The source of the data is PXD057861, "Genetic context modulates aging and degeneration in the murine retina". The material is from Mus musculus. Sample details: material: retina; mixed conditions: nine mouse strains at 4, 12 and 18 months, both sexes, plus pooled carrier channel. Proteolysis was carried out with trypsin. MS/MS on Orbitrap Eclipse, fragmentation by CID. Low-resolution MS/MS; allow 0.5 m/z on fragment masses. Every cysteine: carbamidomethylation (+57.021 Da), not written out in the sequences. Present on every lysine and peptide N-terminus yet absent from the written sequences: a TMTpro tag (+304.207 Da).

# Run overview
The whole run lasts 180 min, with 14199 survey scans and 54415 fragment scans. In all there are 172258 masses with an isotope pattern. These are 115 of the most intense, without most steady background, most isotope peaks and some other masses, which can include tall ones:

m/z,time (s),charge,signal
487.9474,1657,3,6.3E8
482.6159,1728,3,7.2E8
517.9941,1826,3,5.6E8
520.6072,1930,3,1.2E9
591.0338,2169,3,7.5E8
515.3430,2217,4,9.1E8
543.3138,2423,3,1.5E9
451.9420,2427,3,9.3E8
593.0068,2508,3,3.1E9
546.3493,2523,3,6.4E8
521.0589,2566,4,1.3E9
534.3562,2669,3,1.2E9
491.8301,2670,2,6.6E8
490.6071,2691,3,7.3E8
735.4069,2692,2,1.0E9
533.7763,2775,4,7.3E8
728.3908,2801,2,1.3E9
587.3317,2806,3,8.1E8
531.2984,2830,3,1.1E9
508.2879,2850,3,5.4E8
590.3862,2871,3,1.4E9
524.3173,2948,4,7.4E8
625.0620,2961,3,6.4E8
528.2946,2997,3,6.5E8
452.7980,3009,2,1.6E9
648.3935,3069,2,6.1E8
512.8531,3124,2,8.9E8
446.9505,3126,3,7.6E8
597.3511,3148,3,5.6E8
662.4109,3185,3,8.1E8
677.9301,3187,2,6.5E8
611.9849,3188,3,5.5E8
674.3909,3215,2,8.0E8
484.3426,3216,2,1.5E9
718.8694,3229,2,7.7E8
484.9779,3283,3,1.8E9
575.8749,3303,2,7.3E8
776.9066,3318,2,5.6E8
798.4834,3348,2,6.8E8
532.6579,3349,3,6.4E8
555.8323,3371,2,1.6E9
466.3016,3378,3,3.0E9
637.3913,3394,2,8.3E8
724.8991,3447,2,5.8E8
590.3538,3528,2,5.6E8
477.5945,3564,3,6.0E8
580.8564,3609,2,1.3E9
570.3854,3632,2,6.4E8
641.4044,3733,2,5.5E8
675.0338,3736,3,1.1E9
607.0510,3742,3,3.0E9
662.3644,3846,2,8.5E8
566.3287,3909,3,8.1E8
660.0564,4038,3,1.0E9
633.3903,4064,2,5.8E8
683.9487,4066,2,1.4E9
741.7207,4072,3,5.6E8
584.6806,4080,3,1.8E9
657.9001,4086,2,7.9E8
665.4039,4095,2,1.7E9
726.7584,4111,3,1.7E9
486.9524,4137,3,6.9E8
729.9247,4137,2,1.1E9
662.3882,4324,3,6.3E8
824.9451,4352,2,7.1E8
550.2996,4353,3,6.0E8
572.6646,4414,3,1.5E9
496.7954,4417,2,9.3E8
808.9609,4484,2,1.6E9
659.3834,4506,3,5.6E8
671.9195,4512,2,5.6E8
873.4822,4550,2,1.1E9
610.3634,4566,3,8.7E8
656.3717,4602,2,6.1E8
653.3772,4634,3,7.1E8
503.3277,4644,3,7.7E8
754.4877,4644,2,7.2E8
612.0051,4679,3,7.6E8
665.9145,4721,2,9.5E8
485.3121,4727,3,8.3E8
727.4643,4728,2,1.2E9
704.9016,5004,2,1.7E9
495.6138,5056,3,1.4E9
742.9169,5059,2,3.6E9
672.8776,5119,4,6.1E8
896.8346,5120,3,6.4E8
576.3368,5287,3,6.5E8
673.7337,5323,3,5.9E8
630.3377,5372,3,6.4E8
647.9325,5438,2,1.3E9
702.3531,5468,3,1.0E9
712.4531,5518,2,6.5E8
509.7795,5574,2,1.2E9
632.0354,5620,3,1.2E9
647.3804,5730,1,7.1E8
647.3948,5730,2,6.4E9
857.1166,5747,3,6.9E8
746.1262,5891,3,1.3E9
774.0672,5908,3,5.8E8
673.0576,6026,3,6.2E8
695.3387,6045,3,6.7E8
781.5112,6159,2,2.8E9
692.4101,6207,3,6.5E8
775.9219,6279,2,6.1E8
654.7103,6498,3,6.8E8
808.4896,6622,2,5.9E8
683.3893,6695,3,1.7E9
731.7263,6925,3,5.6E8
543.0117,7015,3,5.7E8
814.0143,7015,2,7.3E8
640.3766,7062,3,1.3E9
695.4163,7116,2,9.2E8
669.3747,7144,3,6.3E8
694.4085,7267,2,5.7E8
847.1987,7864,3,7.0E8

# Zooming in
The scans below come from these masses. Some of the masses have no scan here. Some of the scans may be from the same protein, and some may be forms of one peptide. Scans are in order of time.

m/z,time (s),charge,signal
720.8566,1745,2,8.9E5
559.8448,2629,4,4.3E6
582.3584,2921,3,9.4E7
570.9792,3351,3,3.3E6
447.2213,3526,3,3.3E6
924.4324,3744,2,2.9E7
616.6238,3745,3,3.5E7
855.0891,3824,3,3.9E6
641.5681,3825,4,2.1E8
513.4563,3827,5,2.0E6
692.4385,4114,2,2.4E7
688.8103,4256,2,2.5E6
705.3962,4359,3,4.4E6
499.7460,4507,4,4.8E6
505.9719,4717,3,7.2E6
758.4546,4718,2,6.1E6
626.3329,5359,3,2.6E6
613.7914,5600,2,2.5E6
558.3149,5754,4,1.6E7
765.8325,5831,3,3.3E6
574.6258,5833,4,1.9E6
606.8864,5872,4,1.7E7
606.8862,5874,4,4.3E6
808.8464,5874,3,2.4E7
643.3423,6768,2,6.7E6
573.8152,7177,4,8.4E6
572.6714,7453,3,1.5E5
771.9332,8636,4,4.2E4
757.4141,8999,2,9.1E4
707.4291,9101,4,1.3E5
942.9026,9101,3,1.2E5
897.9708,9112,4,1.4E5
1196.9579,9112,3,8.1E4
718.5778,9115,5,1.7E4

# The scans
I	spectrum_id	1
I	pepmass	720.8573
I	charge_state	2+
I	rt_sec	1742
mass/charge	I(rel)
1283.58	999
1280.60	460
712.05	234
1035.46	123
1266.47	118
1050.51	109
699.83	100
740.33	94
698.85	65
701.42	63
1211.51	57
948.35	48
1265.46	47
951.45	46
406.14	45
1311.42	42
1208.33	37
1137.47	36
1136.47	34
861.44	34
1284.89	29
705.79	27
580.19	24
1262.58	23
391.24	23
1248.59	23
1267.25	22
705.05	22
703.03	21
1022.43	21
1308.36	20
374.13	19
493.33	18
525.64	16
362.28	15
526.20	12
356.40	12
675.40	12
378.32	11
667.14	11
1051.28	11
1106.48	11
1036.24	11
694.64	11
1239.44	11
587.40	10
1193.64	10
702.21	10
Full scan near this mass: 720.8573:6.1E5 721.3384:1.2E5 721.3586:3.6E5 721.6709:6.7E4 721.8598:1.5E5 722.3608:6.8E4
Possible peptides:
- TSSCPNVSER (99%)
Peaks accounted for: prec-H2O++ (712.05) | y9 (1035.46) | b9 (1266.47) | b7 (1050.51) | b4 (740.33) | y6 (701.42) | y8 (948.35) | b6 (951.45) | b1 (406.14) | b8 (1137.47) | y7 (861.44) | b3 (580.19) | y3 (391.24) | b9-H2O (1248.59) | a7 (1022.43)

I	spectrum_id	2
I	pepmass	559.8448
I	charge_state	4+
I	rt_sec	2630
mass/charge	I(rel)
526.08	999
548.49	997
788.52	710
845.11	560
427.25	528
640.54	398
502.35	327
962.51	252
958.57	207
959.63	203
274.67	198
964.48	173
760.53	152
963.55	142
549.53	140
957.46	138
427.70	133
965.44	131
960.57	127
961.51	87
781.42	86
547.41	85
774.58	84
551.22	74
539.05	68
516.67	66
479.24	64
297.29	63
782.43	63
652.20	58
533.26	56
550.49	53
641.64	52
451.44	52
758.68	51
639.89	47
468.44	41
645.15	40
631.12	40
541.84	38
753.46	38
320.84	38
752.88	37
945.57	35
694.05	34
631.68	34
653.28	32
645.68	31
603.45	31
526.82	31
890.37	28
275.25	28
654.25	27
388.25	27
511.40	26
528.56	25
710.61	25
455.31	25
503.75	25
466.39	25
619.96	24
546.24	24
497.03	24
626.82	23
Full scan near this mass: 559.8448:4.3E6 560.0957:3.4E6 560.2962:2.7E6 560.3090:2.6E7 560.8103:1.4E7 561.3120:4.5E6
Possible peptides:
- RKAEADPQAIPK (95%)
Peaks accounted for: b9+++ (526.08) | y2 (548.49) | b9++ (788.52) | b10++ (845.11) | b6+++ (427.25) | b6++ (640.54) | b8+++ (502.35) | y2++ (274.67) | b3 (964.48) | y2 M+1 (549.53) | y6 (957.46) | b3 M+1 (965.44) | b4++ (547.41) | y6++ (479.24) | b8++ (752.88)

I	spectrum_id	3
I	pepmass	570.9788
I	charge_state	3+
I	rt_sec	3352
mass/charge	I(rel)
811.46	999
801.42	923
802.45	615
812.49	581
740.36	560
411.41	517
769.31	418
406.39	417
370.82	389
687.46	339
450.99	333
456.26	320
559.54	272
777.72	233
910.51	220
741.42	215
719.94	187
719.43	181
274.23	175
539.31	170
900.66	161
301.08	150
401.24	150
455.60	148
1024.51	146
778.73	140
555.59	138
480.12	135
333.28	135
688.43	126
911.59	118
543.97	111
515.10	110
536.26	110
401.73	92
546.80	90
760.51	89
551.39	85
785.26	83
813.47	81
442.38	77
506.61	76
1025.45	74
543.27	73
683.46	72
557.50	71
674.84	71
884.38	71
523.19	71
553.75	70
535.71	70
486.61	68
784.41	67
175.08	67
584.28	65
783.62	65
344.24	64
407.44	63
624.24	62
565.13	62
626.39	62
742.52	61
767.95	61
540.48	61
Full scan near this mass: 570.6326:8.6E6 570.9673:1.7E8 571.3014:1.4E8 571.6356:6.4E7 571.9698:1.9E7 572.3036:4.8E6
Possible peptides:
- AYSGGAVNLYHVR (99%)
Peaks accounted for: b6 (811.46) | y6 (801.42) | y6 M+1 (802.45) | b6 M+1 (812.49) | b5 (740.36) | y3 (411.41) | b12++ (769.31) | b6++ (406.39) | b5++ (370.82) | y5 (687.46) | y7++ (450.99) | b7 (910.51) | b5 M+1 (741.42) | b11++ (719.43) | y2 (274.23) | b2 (539.31) | y7 (900.66) | y7+++ (301.08) | y6++ (401.24) | b8 (1024.51) | y5 M+1 (688.43) | b7 M+1 (911.59) | y9++ (515.10) | b8 M+1 (1025.45) | y10++ (543.27) | b4 (683.46) | y6-NH3 (784.41) | y1 (175.08) | prec-H2O+++ (565.13) | b3 (626.39) | b2 M+1 (540.48)

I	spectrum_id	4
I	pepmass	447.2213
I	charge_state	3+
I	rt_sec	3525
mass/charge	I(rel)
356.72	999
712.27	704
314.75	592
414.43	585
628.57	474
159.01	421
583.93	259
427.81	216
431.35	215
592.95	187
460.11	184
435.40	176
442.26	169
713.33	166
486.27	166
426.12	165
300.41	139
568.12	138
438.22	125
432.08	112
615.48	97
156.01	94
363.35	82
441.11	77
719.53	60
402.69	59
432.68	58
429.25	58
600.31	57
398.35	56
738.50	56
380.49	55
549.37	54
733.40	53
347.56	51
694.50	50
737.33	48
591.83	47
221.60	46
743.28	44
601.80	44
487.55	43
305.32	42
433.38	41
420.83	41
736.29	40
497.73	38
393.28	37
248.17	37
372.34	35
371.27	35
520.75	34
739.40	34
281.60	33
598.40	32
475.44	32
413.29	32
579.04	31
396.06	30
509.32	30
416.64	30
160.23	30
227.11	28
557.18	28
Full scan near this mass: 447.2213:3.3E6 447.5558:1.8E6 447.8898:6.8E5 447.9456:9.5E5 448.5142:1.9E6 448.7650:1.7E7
Possible peptides:
- HWPEWGSH (99%)
Peaks accounted for: y6++ (356.72) | y6 (712.27) | b2++ (314.75) | a1 (414.43) | b2 (628.57) | W immonium (159.01) | b7-H2O++ (583.93) | b4++ (427.81) | b7++ (592.95) | b1 (442.26) | y6 M+1 (713.33) | y4 (486.27) | y3 (300.41) | y5 (615.48) | y1 (156.01) | b3++ (363.35)

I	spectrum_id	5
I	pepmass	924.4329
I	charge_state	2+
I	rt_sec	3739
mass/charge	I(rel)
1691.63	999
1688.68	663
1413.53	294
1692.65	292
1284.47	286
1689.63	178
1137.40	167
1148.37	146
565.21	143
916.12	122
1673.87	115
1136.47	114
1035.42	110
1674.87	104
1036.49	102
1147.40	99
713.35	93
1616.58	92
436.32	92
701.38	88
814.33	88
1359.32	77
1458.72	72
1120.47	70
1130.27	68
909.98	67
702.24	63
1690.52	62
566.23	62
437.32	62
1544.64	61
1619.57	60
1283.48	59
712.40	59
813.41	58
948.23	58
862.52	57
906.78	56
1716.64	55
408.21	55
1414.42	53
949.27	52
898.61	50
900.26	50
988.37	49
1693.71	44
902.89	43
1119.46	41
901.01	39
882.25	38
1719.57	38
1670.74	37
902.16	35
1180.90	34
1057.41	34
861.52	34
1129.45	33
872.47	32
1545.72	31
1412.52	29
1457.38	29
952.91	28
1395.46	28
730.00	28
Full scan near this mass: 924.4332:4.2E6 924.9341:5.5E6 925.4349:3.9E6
Relative to scan 1, this peptide measures about 407.15 Da heavier. Recurring here: scan 1's y6, y7 and y9. Moved by the same mass: scan 1's b1 to 813.41 (b4 here), b4 to 1147.40 (b7 here), b8 to 1544.64 (b11 here), b9 to 1673.87 (b12 here).
Possible peptides:
- MEFTSSCPNVSER (99%)
Peaks accounted for: b2 (565.21) | b12 (1673.87) | y10 (1136.47) | y9 (1035.42) | b12 M+1 (1674.87) | b7 (1147.40) | b1 (436.32) | y6 (701.38) | b2 M+1 (566.23) | b11 (1544.64) | y11 (1283.48) | b3 (712.40) | b4 (813.41) | a1 (408.21) | b5 (900.26) | y7 (861.52) | b7-H2O (1129.45) | a5 (872.47) | b11 M+1 (1545.72) | y12 (1412.52) | y12-NH3 (1395.46)

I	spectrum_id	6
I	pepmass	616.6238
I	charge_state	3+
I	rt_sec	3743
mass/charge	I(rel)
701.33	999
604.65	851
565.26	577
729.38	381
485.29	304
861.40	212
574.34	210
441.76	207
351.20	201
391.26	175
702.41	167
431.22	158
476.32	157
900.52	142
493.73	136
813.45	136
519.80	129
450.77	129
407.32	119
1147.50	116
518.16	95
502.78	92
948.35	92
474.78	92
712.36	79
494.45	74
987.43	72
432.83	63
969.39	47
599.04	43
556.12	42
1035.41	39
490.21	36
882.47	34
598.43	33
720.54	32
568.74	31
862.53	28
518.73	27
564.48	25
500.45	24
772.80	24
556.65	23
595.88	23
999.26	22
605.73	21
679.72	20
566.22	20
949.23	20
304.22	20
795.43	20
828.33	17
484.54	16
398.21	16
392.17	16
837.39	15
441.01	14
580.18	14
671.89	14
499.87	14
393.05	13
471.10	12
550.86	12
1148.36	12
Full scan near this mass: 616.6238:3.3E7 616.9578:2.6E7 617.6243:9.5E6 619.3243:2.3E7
Same neutral mass as scan 5, in a different charge state and at about the same time. Recurring here: scan 5's b2, b3, b4, b5, b7, y6, y7 and y9.
Possible peptides:
- MEFTSSCPNVSER (99%)
Peaks accounted for: y6 (701.33) | b2 (565.26) | b10++ (729.38) | b6-H2O++ (485.29) | y7 (861.40) | b7++ (574.34) | y6++ (351.20) | y3 (391.26) | y6 M+1 (702.41) | y7++ (431.22) | b5 (900.52) | b4 (813.45) | b5++ (450.77) | b4++ (407.32) | b7 (1147.50) | y9++ (518.16) | y8 (948.35) | y8++ (474.78) | b3 (712.36) | b6++ (494.45) | b6 (987.43) | b6-H2O (969.39) | y9 (1035.41) | y4 (490.21) | b5-H2O (882.47) | b10-H2O++ (720.54) | y10++ (568.74) | y7 M+1 (862.53) | b11++ (772.80) | b9++ (679.72) | b2 M+1 (566.22) | y8 M+1 (949.23) | y3 M+1 (392.17) | b7 M+1 (1148.36)

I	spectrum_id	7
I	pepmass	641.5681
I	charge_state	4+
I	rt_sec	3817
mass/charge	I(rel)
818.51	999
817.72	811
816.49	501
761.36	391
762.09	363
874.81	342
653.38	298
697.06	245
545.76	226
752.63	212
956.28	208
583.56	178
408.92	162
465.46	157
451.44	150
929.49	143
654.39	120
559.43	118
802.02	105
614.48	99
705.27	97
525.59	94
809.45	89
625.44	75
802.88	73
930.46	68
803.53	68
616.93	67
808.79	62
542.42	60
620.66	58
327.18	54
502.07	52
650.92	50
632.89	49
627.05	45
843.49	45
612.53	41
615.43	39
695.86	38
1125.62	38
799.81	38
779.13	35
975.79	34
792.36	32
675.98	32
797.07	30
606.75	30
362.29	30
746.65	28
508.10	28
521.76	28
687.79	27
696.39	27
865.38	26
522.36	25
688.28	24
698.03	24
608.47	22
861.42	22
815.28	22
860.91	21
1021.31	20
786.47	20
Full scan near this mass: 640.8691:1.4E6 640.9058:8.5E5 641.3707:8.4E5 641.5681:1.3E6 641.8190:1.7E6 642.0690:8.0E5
Possible peptides:
- GYQYILECDHHGGDYK (99%)
Peaks accounted for: y11++ (817.72) | b4 (816.49) | y10++ (761.36) | y12++ (874.81) | b3 (653.38) | y9++ (697.06) | y11+++ (545.76) | y10-H2O++ (752.63) | y13++ (956.28) | y12+++ (583.56) | b4++ (408.92) | y1 (451.44) | b5 (929.49) | b3 M+1 (654.39) | y7++ (559.43) | y2 (614.48) | b15+++ (705.27) | a3 (625.44) | b5 M+1 (930.46) | y8++ (616.93) | y5 (843.49) | y2 M+1 (615.43) | b1 (362.29) | y4 (786.47)

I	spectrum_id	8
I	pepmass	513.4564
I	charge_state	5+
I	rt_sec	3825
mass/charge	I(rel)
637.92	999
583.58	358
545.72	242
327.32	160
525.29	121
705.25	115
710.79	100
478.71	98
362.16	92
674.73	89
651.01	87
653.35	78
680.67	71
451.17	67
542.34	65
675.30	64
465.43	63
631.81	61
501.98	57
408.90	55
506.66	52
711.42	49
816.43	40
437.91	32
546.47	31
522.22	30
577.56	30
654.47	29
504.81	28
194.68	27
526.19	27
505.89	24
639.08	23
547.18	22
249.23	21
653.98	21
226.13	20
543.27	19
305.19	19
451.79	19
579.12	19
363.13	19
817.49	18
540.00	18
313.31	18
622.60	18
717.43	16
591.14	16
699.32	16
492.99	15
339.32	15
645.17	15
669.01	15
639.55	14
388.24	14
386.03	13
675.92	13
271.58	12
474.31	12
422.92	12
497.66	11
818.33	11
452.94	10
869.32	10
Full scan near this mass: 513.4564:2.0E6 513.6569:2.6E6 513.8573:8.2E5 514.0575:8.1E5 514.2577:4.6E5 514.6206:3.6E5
Same neutral mass as scan 7, at another charge and at about the same time. The peaks in common include that scan's b1, b3, b4, b15+++, y1, y11+++ and y12+++.
Possible peptides:
- GYQYILECDHHGGDYK (90%)
Peaks accounted for: y13+++ (637.92) | y12+++ (583.58) | y11+++ (545.72) | b3++ (327.32) | b2 (525.29) | b15+++ (705.25) | b1 (362.16) | b14+++ (651.01) | b3 (653.35) | y1 (451.17) | y3-H2O (711.42) | b4 (816.43) | b2 M+1 (526.19) | b1 M+1 (363.13) | b4 M+1 (817.49)

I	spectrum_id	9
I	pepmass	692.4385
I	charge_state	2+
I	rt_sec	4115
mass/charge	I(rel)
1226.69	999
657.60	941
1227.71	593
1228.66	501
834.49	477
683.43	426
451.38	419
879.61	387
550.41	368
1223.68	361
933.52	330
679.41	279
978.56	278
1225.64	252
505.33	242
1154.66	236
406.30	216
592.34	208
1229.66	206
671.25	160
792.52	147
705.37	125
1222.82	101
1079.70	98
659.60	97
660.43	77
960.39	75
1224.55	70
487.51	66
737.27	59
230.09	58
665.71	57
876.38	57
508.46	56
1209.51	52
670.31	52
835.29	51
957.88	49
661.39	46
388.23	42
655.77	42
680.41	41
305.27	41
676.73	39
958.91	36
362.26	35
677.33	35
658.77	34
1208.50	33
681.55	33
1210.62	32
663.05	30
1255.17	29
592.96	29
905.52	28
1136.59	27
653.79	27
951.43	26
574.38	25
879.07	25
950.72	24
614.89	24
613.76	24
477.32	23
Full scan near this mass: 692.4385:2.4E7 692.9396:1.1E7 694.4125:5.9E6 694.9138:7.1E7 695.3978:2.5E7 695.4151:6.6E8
Possible peptides:
- TVSIEVK (99%)
Peaks accounted for: b5 (834.49) | prec-H2O++ (683.43) | y1 (451.38) | y5 (879.61) | y2 (550.41) | b6 (933.52) | y3 (679.41) | y6 (978.56) | b2 (505.33) | b1 (406.30) | b3 (592.34) | y4 (792.52) | b4 (705.37) | b5 M+1 (835.29) | y3 M+1 (680.41) | a6 (905.52) | b3-H2O (574.38) | a2 (477.32)

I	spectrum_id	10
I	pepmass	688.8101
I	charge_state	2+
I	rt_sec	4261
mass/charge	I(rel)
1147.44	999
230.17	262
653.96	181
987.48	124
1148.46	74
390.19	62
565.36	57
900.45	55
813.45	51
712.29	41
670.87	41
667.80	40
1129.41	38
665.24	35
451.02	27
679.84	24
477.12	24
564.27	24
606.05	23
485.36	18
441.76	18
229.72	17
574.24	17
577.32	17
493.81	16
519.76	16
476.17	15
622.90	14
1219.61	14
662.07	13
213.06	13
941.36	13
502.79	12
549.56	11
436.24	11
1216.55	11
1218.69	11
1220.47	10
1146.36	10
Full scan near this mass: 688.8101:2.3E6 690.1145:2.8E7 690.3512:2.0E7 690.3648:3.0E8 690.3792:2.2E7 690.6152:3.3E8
Relative to scan 6, this peptide measures about 471.24 Da lighter. Shared peaks include that scan's b2, b3, b4, b5, b6 and b7. Moved by the same mass: that scan's y6 to 230.17 (y2 here), y7 to 390.19 (y3 here), y8 to 477.12 (y4 here), y9 to 564.27 (y5 here).
Possible peptides:
- MEFTSSCPN (99%)
Peaks accounted for: b7 (1147.44) | y2 (230.17) | b6 (987.48) | b7 M+1 (1148.46) | y3 (390.19) | b2 (565.36) | b5 (900.45) | b4 (813.45) | b3 (712.29) | b7-H2O (1129.41) | y6 (665.24) | prec-H2O++ (679.84) | y4 (477.12) | y5 (564.27)

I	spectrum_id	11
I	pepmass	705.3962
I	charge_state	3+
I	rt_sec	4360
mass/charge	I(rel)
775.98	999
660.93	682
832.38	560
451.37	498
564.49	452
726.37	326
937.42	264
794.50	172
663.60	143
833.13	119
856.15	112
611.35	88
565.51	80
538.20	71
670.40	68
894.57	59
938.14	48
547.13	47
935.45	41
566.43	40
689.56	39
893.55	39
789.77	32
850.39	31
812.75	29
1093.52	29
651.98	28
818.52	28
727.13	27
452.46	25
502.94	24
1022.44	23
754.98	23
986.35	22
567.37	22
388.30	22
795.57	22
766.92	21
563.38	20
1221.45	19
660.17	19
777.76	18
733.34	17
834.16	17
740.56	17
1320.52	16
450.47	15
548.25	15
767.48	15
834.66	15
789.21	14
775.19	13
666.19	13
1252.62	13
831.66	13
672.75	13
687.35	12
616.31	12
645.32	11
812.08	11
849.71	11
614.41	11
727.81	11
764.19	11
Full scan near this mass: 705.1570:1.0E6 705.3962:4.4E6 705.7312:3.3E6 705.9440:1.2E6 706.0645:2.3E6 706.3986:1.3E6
Possible peptides:
- GEGGGATTSAQVMVIK (99%)
Peaks accounted for: b14++ (775.98) | b12++ (660.93) | b15++ (832.38) | y1 (451.37) | y2 (564.49) | b13++ (726.37) | y4 (794.50) | y3 (663.60) | b11++ (611.35) | y2 M+1 (565.51) | b8 (935.45) | y5 (893.55) | y14++ (812.75) | b10 (1093.52) | b12-H2O++ (651.98) | y1 M+1 (452.46) | b9 (1022.44) | y4 M+1 (795.57) | b14-H2O++ (766.92)

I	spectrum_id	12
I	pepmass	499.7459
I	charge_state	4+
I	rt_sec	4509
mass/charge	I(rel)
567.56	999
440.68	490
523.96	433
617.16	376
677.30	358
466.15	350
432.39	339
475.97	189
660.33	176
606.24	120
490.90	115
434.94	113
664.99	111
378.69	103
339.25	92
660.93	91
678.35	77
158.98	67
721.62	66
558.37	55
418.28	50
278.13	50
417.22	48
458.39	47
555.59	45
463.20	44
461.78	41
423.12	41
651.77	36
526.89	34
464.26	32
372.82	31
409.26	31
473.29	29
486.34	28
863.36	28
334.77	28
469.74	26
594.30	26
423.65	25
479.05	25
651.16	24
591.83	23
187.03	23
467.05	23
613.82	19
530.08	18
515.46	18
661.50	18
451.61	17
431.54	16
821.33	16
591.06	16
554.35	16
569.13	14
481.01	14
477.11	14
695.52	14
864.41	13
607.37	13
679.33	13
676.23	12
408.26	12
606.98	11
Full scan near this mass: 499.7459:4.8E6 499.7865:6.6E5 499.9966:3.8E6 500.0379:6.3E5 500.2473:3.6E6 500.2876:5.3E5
Possible peptides:
- WDAWSGSNAYHIER (99%)
Peaks accounted for: y10++ (567.56) | y11+++ (440.68) | y9++ (523.96) | b3 (677.30) | b4++ (432.39) | b5++ (475.97) | y11++ (660.33) | b2 (606.24) | y10+++ (378.69) | b3++ (339.25) | b3 M+1 (678.35) | W immonium (158.98) | y3 (417.22) | a1 (463.20) | b4 (863.36) | b4 M+1 (864.41)

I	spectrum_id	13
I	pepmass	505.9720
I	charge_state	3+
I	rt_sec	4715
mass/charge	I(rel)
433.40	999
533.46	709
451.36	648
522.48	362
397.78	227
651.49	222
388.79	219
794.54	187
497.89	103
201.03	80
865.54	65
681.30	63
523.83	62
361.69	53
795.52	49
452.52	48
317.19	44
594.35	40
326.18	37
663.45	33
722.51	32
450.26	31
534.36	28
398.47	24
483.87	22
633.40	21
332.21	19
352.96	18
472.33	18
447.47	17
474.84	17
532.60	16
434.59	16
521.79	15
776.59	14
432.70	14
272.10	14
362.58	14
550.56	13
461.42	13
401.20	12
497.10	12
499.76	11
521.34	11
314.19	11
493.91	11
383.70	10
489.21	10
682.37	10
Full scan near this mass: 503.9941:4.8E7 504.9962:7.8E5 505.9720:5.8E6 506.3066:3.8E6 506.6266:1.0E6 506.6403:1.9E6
Possible peptides:
- AAFSLAEAK (99%)
Peaks accounted for: b6++ or y1-H2O (433.40) | b8++ (533.46) | y1 (451.36) | y2 (522.48) | b5++ (397.78) | y3 (651.49) | b5-H2O++ (388.79) | b5 (794.54) | b7++ (497.89) | b6 (865.54) | b4 (681.30) | y4++ (361.69) | b5 M+1 (795.52) | y1 M+1 (452.52) | b3 (594.35) | y3++ (326.18) | b4-H2O (663.45) | y4 (722.51) | y3-H2O (633.40) | b4 M+1 (682.37)

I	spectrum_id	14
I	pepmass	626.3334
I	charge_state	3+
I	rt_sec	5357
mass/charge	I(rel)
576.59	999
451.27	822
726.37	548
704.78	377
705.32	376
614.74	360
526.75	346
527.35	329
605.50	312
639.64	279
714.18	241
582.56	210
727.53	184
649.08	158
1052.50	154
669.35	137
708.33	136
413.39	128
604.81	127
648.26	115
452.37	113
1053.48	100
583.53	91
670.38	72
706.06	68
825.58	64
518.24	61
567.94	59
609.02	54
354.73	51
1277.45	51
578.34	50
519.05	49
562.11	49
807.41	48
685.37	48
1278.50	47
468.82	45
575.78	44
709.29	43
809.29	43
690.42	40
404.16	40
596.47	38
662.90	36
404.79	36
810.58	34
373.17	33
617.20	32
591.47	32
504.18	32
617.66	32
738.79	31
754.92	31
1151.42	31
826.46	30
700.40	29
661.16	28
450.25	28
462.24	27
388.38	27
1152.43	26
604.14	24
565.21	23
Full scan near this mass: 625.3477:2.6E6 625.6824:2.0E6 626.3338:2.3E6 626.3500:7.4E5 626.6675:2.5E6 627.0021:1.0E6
Possible peptides:
- GWFNNEVGSMK (99%)
Peaks accounted for: b7++ (576.59) | y1 (451.27) | y4 (726.37) | b10-H2O++ (704.78) | b6++ (526.75) | b10++ (714.18) | y4 M+1 (727.53) | b6 (1052.50) | y3 (669.35) | y4-H2O (708.33) | y5++ (413.39) | b8++ (604.81) | b9++ (648.26) | y1 M+1 (452.37) | b6 M+1 (1053.48) | y3 M+1 (670.38) | y5 (825.58) | y5-H2O (807.41) | y4-H2O M+1 (709.29) | y5 M+1 (826.46) | b5++ (462.24)

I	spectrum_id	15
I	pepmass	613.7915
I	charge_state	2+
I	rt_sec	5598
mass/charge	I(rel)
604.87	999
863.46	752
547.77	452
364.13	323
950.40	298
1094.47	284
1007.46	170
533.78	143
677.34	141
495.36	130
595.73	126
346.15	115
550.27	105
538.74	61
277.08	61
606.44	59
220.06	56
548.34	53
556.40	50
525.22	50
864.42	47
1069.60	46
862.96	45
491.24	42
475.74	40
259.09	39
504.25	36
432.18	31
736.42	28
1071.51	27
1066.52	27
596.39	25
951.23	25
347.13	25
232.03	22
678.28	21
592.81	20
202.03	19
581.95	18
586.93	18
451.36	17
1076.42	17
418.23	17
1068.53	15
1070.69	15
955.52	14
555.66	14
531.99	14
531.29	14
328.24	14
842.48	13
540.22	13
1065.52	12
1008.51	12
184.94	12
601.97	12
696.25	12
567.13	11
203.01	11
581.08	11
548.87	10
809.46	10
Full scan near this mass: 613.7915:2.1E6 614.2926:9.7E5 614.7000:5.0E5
Relative to scan 12, the neutral mass is about 769.39 Da lighter. The peaks in common include scan 12's b2, b3 and b4.
Possible peptides:
- WDAWSGSN (99%)
Peaks accounted for: prec-H2O++ (604.87) | b4 (863.46) | y4 (364.13) | b5 (950.40) | b7 (1094.47) | b6 (1007.46) | b3 (677.34) | y4-H2O (346.15) | y5 (550.27) | y3 (277.08) | b2 (606.44) | y2 (220.06) | b4 M+1 (864.42) | b1 (491.24) | y3-H2O (259.09) | a7 (1066.52) | b5 M+1 (951.23) | b3 M+1 (678.28) | b6 M+1 (1008.51)

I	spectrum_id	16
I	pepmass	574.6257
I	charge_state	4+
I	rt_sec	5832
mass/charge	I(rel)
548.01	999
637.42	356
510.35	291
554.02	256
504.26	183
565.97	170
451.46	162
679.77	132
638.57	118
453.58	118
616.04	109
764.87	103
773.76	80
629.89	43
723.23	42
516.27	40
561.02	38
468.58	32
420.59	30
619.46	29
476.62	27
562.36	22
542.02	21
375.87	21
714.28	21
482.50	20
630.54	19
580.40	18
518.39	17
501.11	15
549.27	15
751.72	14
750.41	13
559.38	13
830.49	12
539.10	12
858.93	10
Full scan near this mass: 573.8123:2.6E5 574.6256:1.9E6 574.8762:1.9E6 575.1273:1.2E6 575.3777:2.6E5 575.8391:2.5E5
Possible peptides:
- VVKPLLVSTLGEK (99%)
Peaks accounted for: y3 (637.42) | y7-H2O++ (510.35) | y1 (451.46) | b7++ (679.77) | y3 M+1 (638.57) | b9-H2O++ or b9-NH3++ (764.87) | b9++ (773.76) | b6++ (629.89) | b8++ (723.23) | b3++ (468.58) | y3-H2O (619.46) | y2-H2O (562.36) | y4++ (375.87)

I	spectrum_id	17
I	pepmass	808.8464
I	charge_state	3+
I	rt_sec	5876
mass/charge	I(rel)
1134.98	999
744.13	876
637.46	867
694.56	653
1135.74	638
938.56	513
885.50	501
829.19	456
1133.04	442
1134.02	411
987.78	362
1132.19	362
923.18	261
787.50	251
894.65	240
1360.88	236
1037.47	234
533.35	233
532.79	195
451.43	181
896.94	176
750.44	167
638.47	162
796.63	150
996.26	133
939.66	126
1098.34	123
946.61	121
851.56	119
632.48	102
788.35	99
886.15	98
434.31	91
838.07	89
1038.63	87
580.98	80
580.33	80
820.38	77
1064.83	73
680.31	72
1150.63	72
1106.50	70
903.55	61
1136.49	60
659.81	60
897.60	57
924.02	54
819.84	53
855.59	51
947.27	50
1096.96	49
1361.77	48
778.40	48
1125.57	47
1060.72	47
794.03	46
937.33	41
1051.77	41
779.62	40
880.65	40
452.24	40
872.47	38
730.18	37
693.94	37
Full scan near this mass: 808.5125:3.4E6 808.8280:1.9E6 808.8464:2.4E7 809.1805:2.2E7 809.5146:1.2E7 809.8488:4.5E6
Against scan 16, this peptide measures about 129.04 Da heavier. Recurring here: that scan's y1 and y3. Shifted by that mass, divided by the ion's charge: scan 16's b3++ to 532.79 (b4++ here), b6++ to 694.56 (b7++ here), b7++ to 744.13 (b8++ here), b8++ to 787.50 (b9++ here), b9++ to 838.07 (b10++ here).
Possible peptides:
- EVVKPLLVSTLGEK (99%)
Peaks accounted for: b8++ (744.13) | y3 (637.46) | b7++ (694.56) | y6 (938.56) | b11-H2O++ (885.50) | b10-H2O++ (829.19) | b13++ (987.78) | b12++ (923.18) | b9++ (787.50) | b11++ (894.65) | y10 (1360.88) | b2 (533.35) | b4++ (532.79) | y1 (451.43) | y11++ (896.94) | y4 (750.44) | y3 M+1 (638.47) | y13++ (996.26) | y6 M+1 (939.66) | y12++ (946.61) | y5 (851.56) | b3 or y9++ (632.48) | b1 (434.31) | b10++ (838.07) | y2 (580.33) | b4 (1064.83) | y8 (1150.63) | y10 M+1 (1361.77) | y1 M+1 (452.24)

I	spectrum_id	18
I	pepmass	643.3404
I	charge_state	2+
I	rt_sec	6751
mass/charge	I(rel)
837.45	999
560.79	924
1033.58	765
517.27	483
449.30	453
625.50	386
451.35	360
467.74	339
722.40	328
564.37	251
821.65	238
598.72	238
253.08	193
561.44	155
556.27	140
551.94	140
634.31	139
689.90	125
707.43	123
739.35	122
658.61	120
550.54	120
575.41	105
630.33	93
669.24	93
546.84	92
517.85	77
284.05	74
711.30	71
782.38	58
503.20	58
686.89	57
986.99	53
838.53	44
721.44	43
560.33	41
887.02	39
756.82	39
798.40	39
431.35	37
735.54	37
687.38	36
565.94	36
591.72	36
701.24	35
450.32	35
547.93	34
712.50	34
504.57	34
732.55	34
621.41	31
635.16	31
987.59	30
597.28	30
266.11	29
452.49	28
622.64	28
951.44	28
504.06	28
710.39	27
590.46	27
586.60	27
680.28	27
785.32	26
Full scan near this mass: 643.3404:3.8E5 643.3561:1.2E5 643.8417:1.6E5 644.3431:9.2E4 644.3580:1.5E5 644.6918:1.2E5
Possible peptides:
- AGAAFDPVSF (99%)
Peaks accounted for: b6 (837.45) | b8 (1033.58) | y4 (449.30) | b5 (722.40) | y5 (564.37) | y2 (253.08) | prec-H2O++ (634.31) | b4 (575.41) | y6 (711.30) | y7 (782.38) | b6 M+1 (838.53) | y4 M+1 (450.32)

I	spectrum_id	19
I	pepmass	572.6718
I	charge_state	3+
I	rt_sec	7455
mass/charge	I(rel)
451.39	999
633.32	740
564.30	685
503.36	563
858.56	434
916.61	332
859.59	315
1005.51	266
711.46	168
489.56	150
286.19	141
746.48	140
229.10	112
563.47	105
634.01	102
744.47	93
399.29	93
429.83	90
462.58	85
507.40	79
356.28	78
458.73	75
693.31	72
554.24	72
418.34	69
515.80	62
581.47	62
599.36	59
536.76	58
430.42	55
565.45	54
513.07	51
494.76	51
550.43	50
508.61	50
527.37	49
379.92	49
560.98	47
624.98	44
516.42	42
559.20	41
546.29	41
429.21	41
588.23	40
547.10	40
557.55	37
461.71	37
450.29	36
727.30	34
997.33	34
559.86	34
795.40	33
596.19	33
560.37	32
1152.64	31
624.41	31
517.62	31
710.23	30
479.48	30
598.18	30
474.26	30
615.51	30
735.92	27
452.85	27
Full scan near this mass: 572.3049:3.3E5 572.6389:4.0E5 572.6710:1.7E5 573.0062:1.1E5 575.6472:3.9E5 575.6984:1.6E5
Possible peptides:
- YLYNFFLK (99%)
Peaks accounted for: y1 (451.39) | b7++ (633.32) | y2 (564.30) | b5++ (503.36) | y4 (858.56) | b5 (1005.51) | y3 (711.46) | b2-H2O (563.47) | b3 (744.47) | y4++ or b4++ (429.83) | y3++ (356.28) | b2 (581.47) | y2 M+1 (565.45) | b6 (1152.64)

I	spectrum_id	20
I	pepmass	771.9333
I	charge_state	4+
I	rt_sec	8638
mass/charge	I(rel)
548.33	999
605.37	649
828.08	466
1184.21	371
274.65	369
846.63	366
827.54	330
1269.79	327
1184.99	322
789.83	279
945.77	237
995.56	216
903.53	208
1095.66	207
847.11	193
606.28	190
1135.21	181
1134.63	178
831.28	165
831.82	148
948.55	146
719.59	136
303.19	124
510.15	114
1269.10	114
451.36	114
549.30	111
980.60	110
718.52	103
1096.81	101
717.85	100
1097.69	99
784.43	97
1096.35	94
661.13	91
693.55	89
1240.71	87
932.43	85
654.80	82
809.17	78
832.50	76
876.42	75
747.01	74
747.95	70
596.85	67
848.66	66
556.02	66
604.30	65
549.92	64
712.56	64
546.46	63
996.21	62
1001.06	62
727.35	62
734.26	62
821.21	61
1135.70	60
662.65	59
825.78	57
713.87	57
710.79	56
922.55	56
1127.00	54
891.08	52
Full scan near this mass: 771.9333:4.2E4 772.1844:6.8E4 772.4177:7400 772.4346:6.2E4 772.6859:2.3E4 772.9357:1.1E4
Possible peptides:
- LQTSVDFPLENLDLSQYVIGPK (99%)
Peaks accounted for: y2 (548.33) | y3 (605.37) | b18++ (1184.21) | y2++ (274.65) | b14++ (945.77) | y15++ (995.56) | b7 (1095.66) | y3 M+1 (606.28) | b17++ (1134.63) | b12++ (831.28) | b6 (948.55) | y3++ (303.19) | b20++ (1269.10) | y1 (451.36) | y2 M+1 (549.30) | y6 (980.60) | y4 (718.52) | b19++ (1240.71) | y9++ (654.80) | y10++ (712.56) | b2 (546.46) | b4 (734.26) | y17++ (1127.00)

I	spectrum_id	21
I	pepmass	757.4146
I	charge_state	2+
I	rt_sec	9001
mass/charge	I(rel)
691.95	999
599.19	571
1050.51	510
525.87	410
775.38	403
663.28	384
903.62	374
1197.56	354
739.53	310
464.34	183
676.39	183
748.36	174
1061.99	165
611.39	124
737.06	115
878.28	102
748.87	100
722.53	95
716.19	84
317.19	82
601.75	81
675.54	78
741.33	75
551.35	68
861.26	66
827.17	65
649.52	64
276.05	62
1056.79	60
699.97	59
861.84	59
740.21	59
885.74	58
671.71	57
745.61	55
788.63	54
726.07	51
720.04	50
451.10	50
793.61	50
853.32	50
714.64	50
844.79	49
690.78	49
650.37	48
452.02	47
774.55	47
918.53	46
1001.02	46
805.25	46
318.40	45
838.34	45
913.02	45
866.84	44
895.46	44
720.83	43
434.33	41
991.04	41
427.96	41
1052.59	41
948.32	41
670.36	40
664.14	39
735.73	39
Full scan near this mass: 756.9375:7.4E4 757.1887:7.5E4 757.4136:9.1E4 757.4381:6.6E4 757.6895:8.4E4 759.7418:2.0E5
Possible peptides:
- EEIVQFFQGL (75%)
- EEIVQFFQGI (20%)
Peaks accounted for (first sequence): b6 (1050.51) | b4 (775.38) | b5 (903.62) | b7 (1197.56) | y6 (739.53) | y4 (464.34) | b3 (676.39) | prec-H2O++ (748.36) | y5 (611.39) | y3 (317.19) | y7 (838.34) | b1 (434.33)

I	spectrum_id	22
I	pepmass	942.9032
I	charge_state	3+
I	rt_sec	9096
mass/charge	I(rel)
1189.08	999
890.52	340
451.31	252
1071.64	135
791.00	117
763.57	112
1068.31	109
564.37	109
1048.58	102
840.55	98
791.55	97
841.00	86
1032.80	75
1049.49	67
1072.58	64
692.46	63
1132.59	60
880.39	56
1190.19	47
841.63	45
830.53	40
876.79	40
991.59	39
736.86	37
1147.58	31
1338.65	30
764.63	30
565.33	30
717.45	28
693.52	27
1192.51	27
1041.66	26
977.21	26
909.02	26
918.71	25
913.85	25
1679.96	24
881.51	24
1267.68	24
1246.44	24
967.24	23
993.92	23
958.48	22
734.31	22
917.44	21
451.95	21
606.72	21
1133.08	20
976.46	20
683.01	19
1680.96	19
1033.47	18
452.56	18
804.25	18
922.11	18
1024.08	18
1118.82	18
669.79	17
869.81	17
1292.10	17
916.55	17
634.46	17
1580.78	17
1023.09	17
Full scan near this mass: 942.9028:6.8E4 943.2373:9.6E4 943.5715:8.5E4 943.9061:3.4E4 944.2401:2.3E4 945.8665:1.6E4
Possible peptides:
- NGQLIQLPVAEIVVGDIAQIK (99%)
Peaks accounted for: b20++ (1189.08) | b14++ (890.52) | y1 (451.31) | b7 (1071.64) | b12++ (791.00) | y4 (763.57) | b18++ (1068.31) | y2 (564.37) | y7 (1048.58) | b13++ (840.55) | b17++ (1032.80) | y7 M+1 (1049.49) | b7 M+1 (1072.58) | y3 (692.46) | b5 (830.53) | y6 (991.59) | y8 (1147.58) | b10 (1338.65) | y4 M+1 (764.63) | y2 M+1 (565.33) | b4 (717.45) | y3 M+1 (693.52) | b15++ (918.71) | b13 (1679.96) | b9 (1267.68) | b16-H2O++ (967.24) | b6 (958.48) | b13 M+1 (1680.96)

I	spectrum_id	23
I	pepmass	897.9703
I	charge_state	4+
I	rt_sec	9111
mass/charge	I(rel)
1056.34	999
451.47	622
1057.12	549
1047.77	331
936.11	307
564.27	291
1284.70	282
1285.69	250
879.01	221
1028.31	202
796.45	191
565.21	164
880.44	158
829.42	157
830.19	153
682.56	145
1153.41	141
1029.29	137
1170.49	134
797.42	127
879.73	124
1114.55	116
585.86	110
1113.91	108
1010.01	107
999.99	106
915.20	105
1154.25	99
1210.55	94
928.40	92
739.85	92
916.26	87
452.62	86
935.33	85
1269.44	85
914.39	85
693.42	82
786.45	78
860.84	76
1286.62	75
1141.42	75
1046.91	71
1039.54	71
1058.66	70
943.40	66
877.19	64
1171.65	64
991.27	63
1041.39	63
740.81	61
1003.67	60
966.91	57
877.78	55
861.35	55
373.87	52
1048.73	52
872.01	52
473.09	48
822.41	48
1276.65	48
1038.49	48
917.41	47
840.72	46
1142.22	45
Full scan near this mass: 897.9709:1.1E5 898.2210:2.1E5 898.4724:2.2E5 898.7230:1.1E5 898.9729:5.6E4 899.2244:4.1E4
Possible peptides:
- PGSSYFNLNPFEVLQIDPEVTDEEIK (99%)
Peaks accounted for: b16++ (1056.34) | y1 (451.47) | y2 (564.27) | b9 (1284.70) | b9 M+1 (1285.69) | b13++ (879.01) | b5 (796.45) | y9++ (682.56) | b8 (1170.49) | b5 M+1 (797.42) | b17++ (1113.91) | b15++ (999.99) | y18++ (1210.55) | y10++ (739.85) | y1 M+1 (452.62) | b14++ (935.33) | y3 (693.42) | b7-H2O (1039.54) | b6 (943.40) | b8 M+1 (1171.65) | y4 (822.41) | y6 (1038.49)

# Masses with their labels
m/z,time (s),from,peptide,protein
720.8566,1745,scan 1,TSSCPNVSER,Cryba1
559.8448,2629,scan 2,RKAEADPQAIPK,Mecp2
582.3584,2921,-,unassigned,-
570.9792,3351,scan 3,AYSGGAVNLYHVR,Psmb5
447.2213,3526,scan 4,HWPEWGSH,Cryba1
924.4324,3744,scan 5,MEFTSSCPNVSER,Cryba1
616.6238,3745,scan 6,MEFTSSCPNVSER,Cryba1
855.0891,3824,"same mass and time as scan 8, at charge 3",GYQYILECDHHGGDYK,Cryba1
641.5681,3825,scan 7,GYQYILECDHHGGDYK,Cryba1
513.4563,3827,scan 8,GYQYILECDHHGGDYK,Cryba1
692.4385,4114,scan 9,TVSIEVK,Mecp2
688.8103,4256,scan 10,MEFTSSCPN,Cryba1
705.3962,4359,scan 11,GEGGGATTSAQVMVIK,Mecp2
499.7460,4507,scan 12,WDAWSGSNAYHIER,Cryba1
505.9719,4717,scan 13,AAFSLAEAK,Atp6v1d
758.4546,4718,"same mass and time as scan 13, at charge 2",AAFSLAEAK,Atp6v1d
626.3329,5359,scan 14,GWFNNEVGSMK,Cryba1
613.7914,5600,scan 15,WDAWSGSN,Cryba1
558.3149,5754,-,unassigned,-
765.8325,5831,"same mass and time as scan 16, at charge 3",VVKPLLVSTLGEK,Mecp2
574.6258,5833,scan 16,VVKPLLVSTLGEK,Mecp2
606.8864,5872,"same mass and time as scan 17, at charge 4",EVVKPLLVSTLGEK,Mecp2
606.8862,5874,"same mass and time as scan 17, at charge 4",EVVKPLLVSTLGEK,Mecp2
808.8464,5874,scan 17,EVVKPLLVSTLGEK,Mecp2
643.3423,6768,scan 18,AGAAFDPVSF,Syngr3
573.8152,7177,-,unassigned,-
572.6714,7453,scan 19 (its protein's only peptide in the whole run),YLYNFFLK,Tbck (rests on one peptide)
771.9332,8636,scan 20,LQTSVDFPLENLDLSQYVIGPK,Usp8
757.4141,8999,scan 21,EEIVQFFQGL (I or L uncertain),Hnrnph3
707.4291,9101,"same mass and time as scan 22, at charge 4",NGQLIQLPVAEIVVGDIAQIK,Atp2b4
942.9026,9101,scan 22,NGQLIQLPVAEIVVGDIAQIK,Atp2b4
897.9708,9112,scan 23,PGSSYFNLNPFEVLQIDPEVTDEEIK,Dnajc8
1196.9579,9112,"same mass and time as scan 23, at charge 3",PGSSYFNLNPFEVLQIDPEVTDEEIK,Dnajc8
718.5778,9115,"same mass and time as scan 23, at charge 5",PGSSYFNLNPFEVLQIDPEVTDEEIK,Dnajc8

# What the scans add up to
- Scans 1, 4, 5, 6, 7, 8, 10, 12, 14 and 15: 8 peptides of Beta-crystallin A1 (Cryba1, P02525). These scans cover residues 29-41, 79-92, 135-145 and 161-184 of its 198 residues.
- Scans 2, 9, 11, 16 and 17: 5 peptides of Methyl-CpG-binding protein 2 (Mecp2, Q9Z2D6). These scans cover residues 234-249, 255-266 and 311-331 of its 484 residues.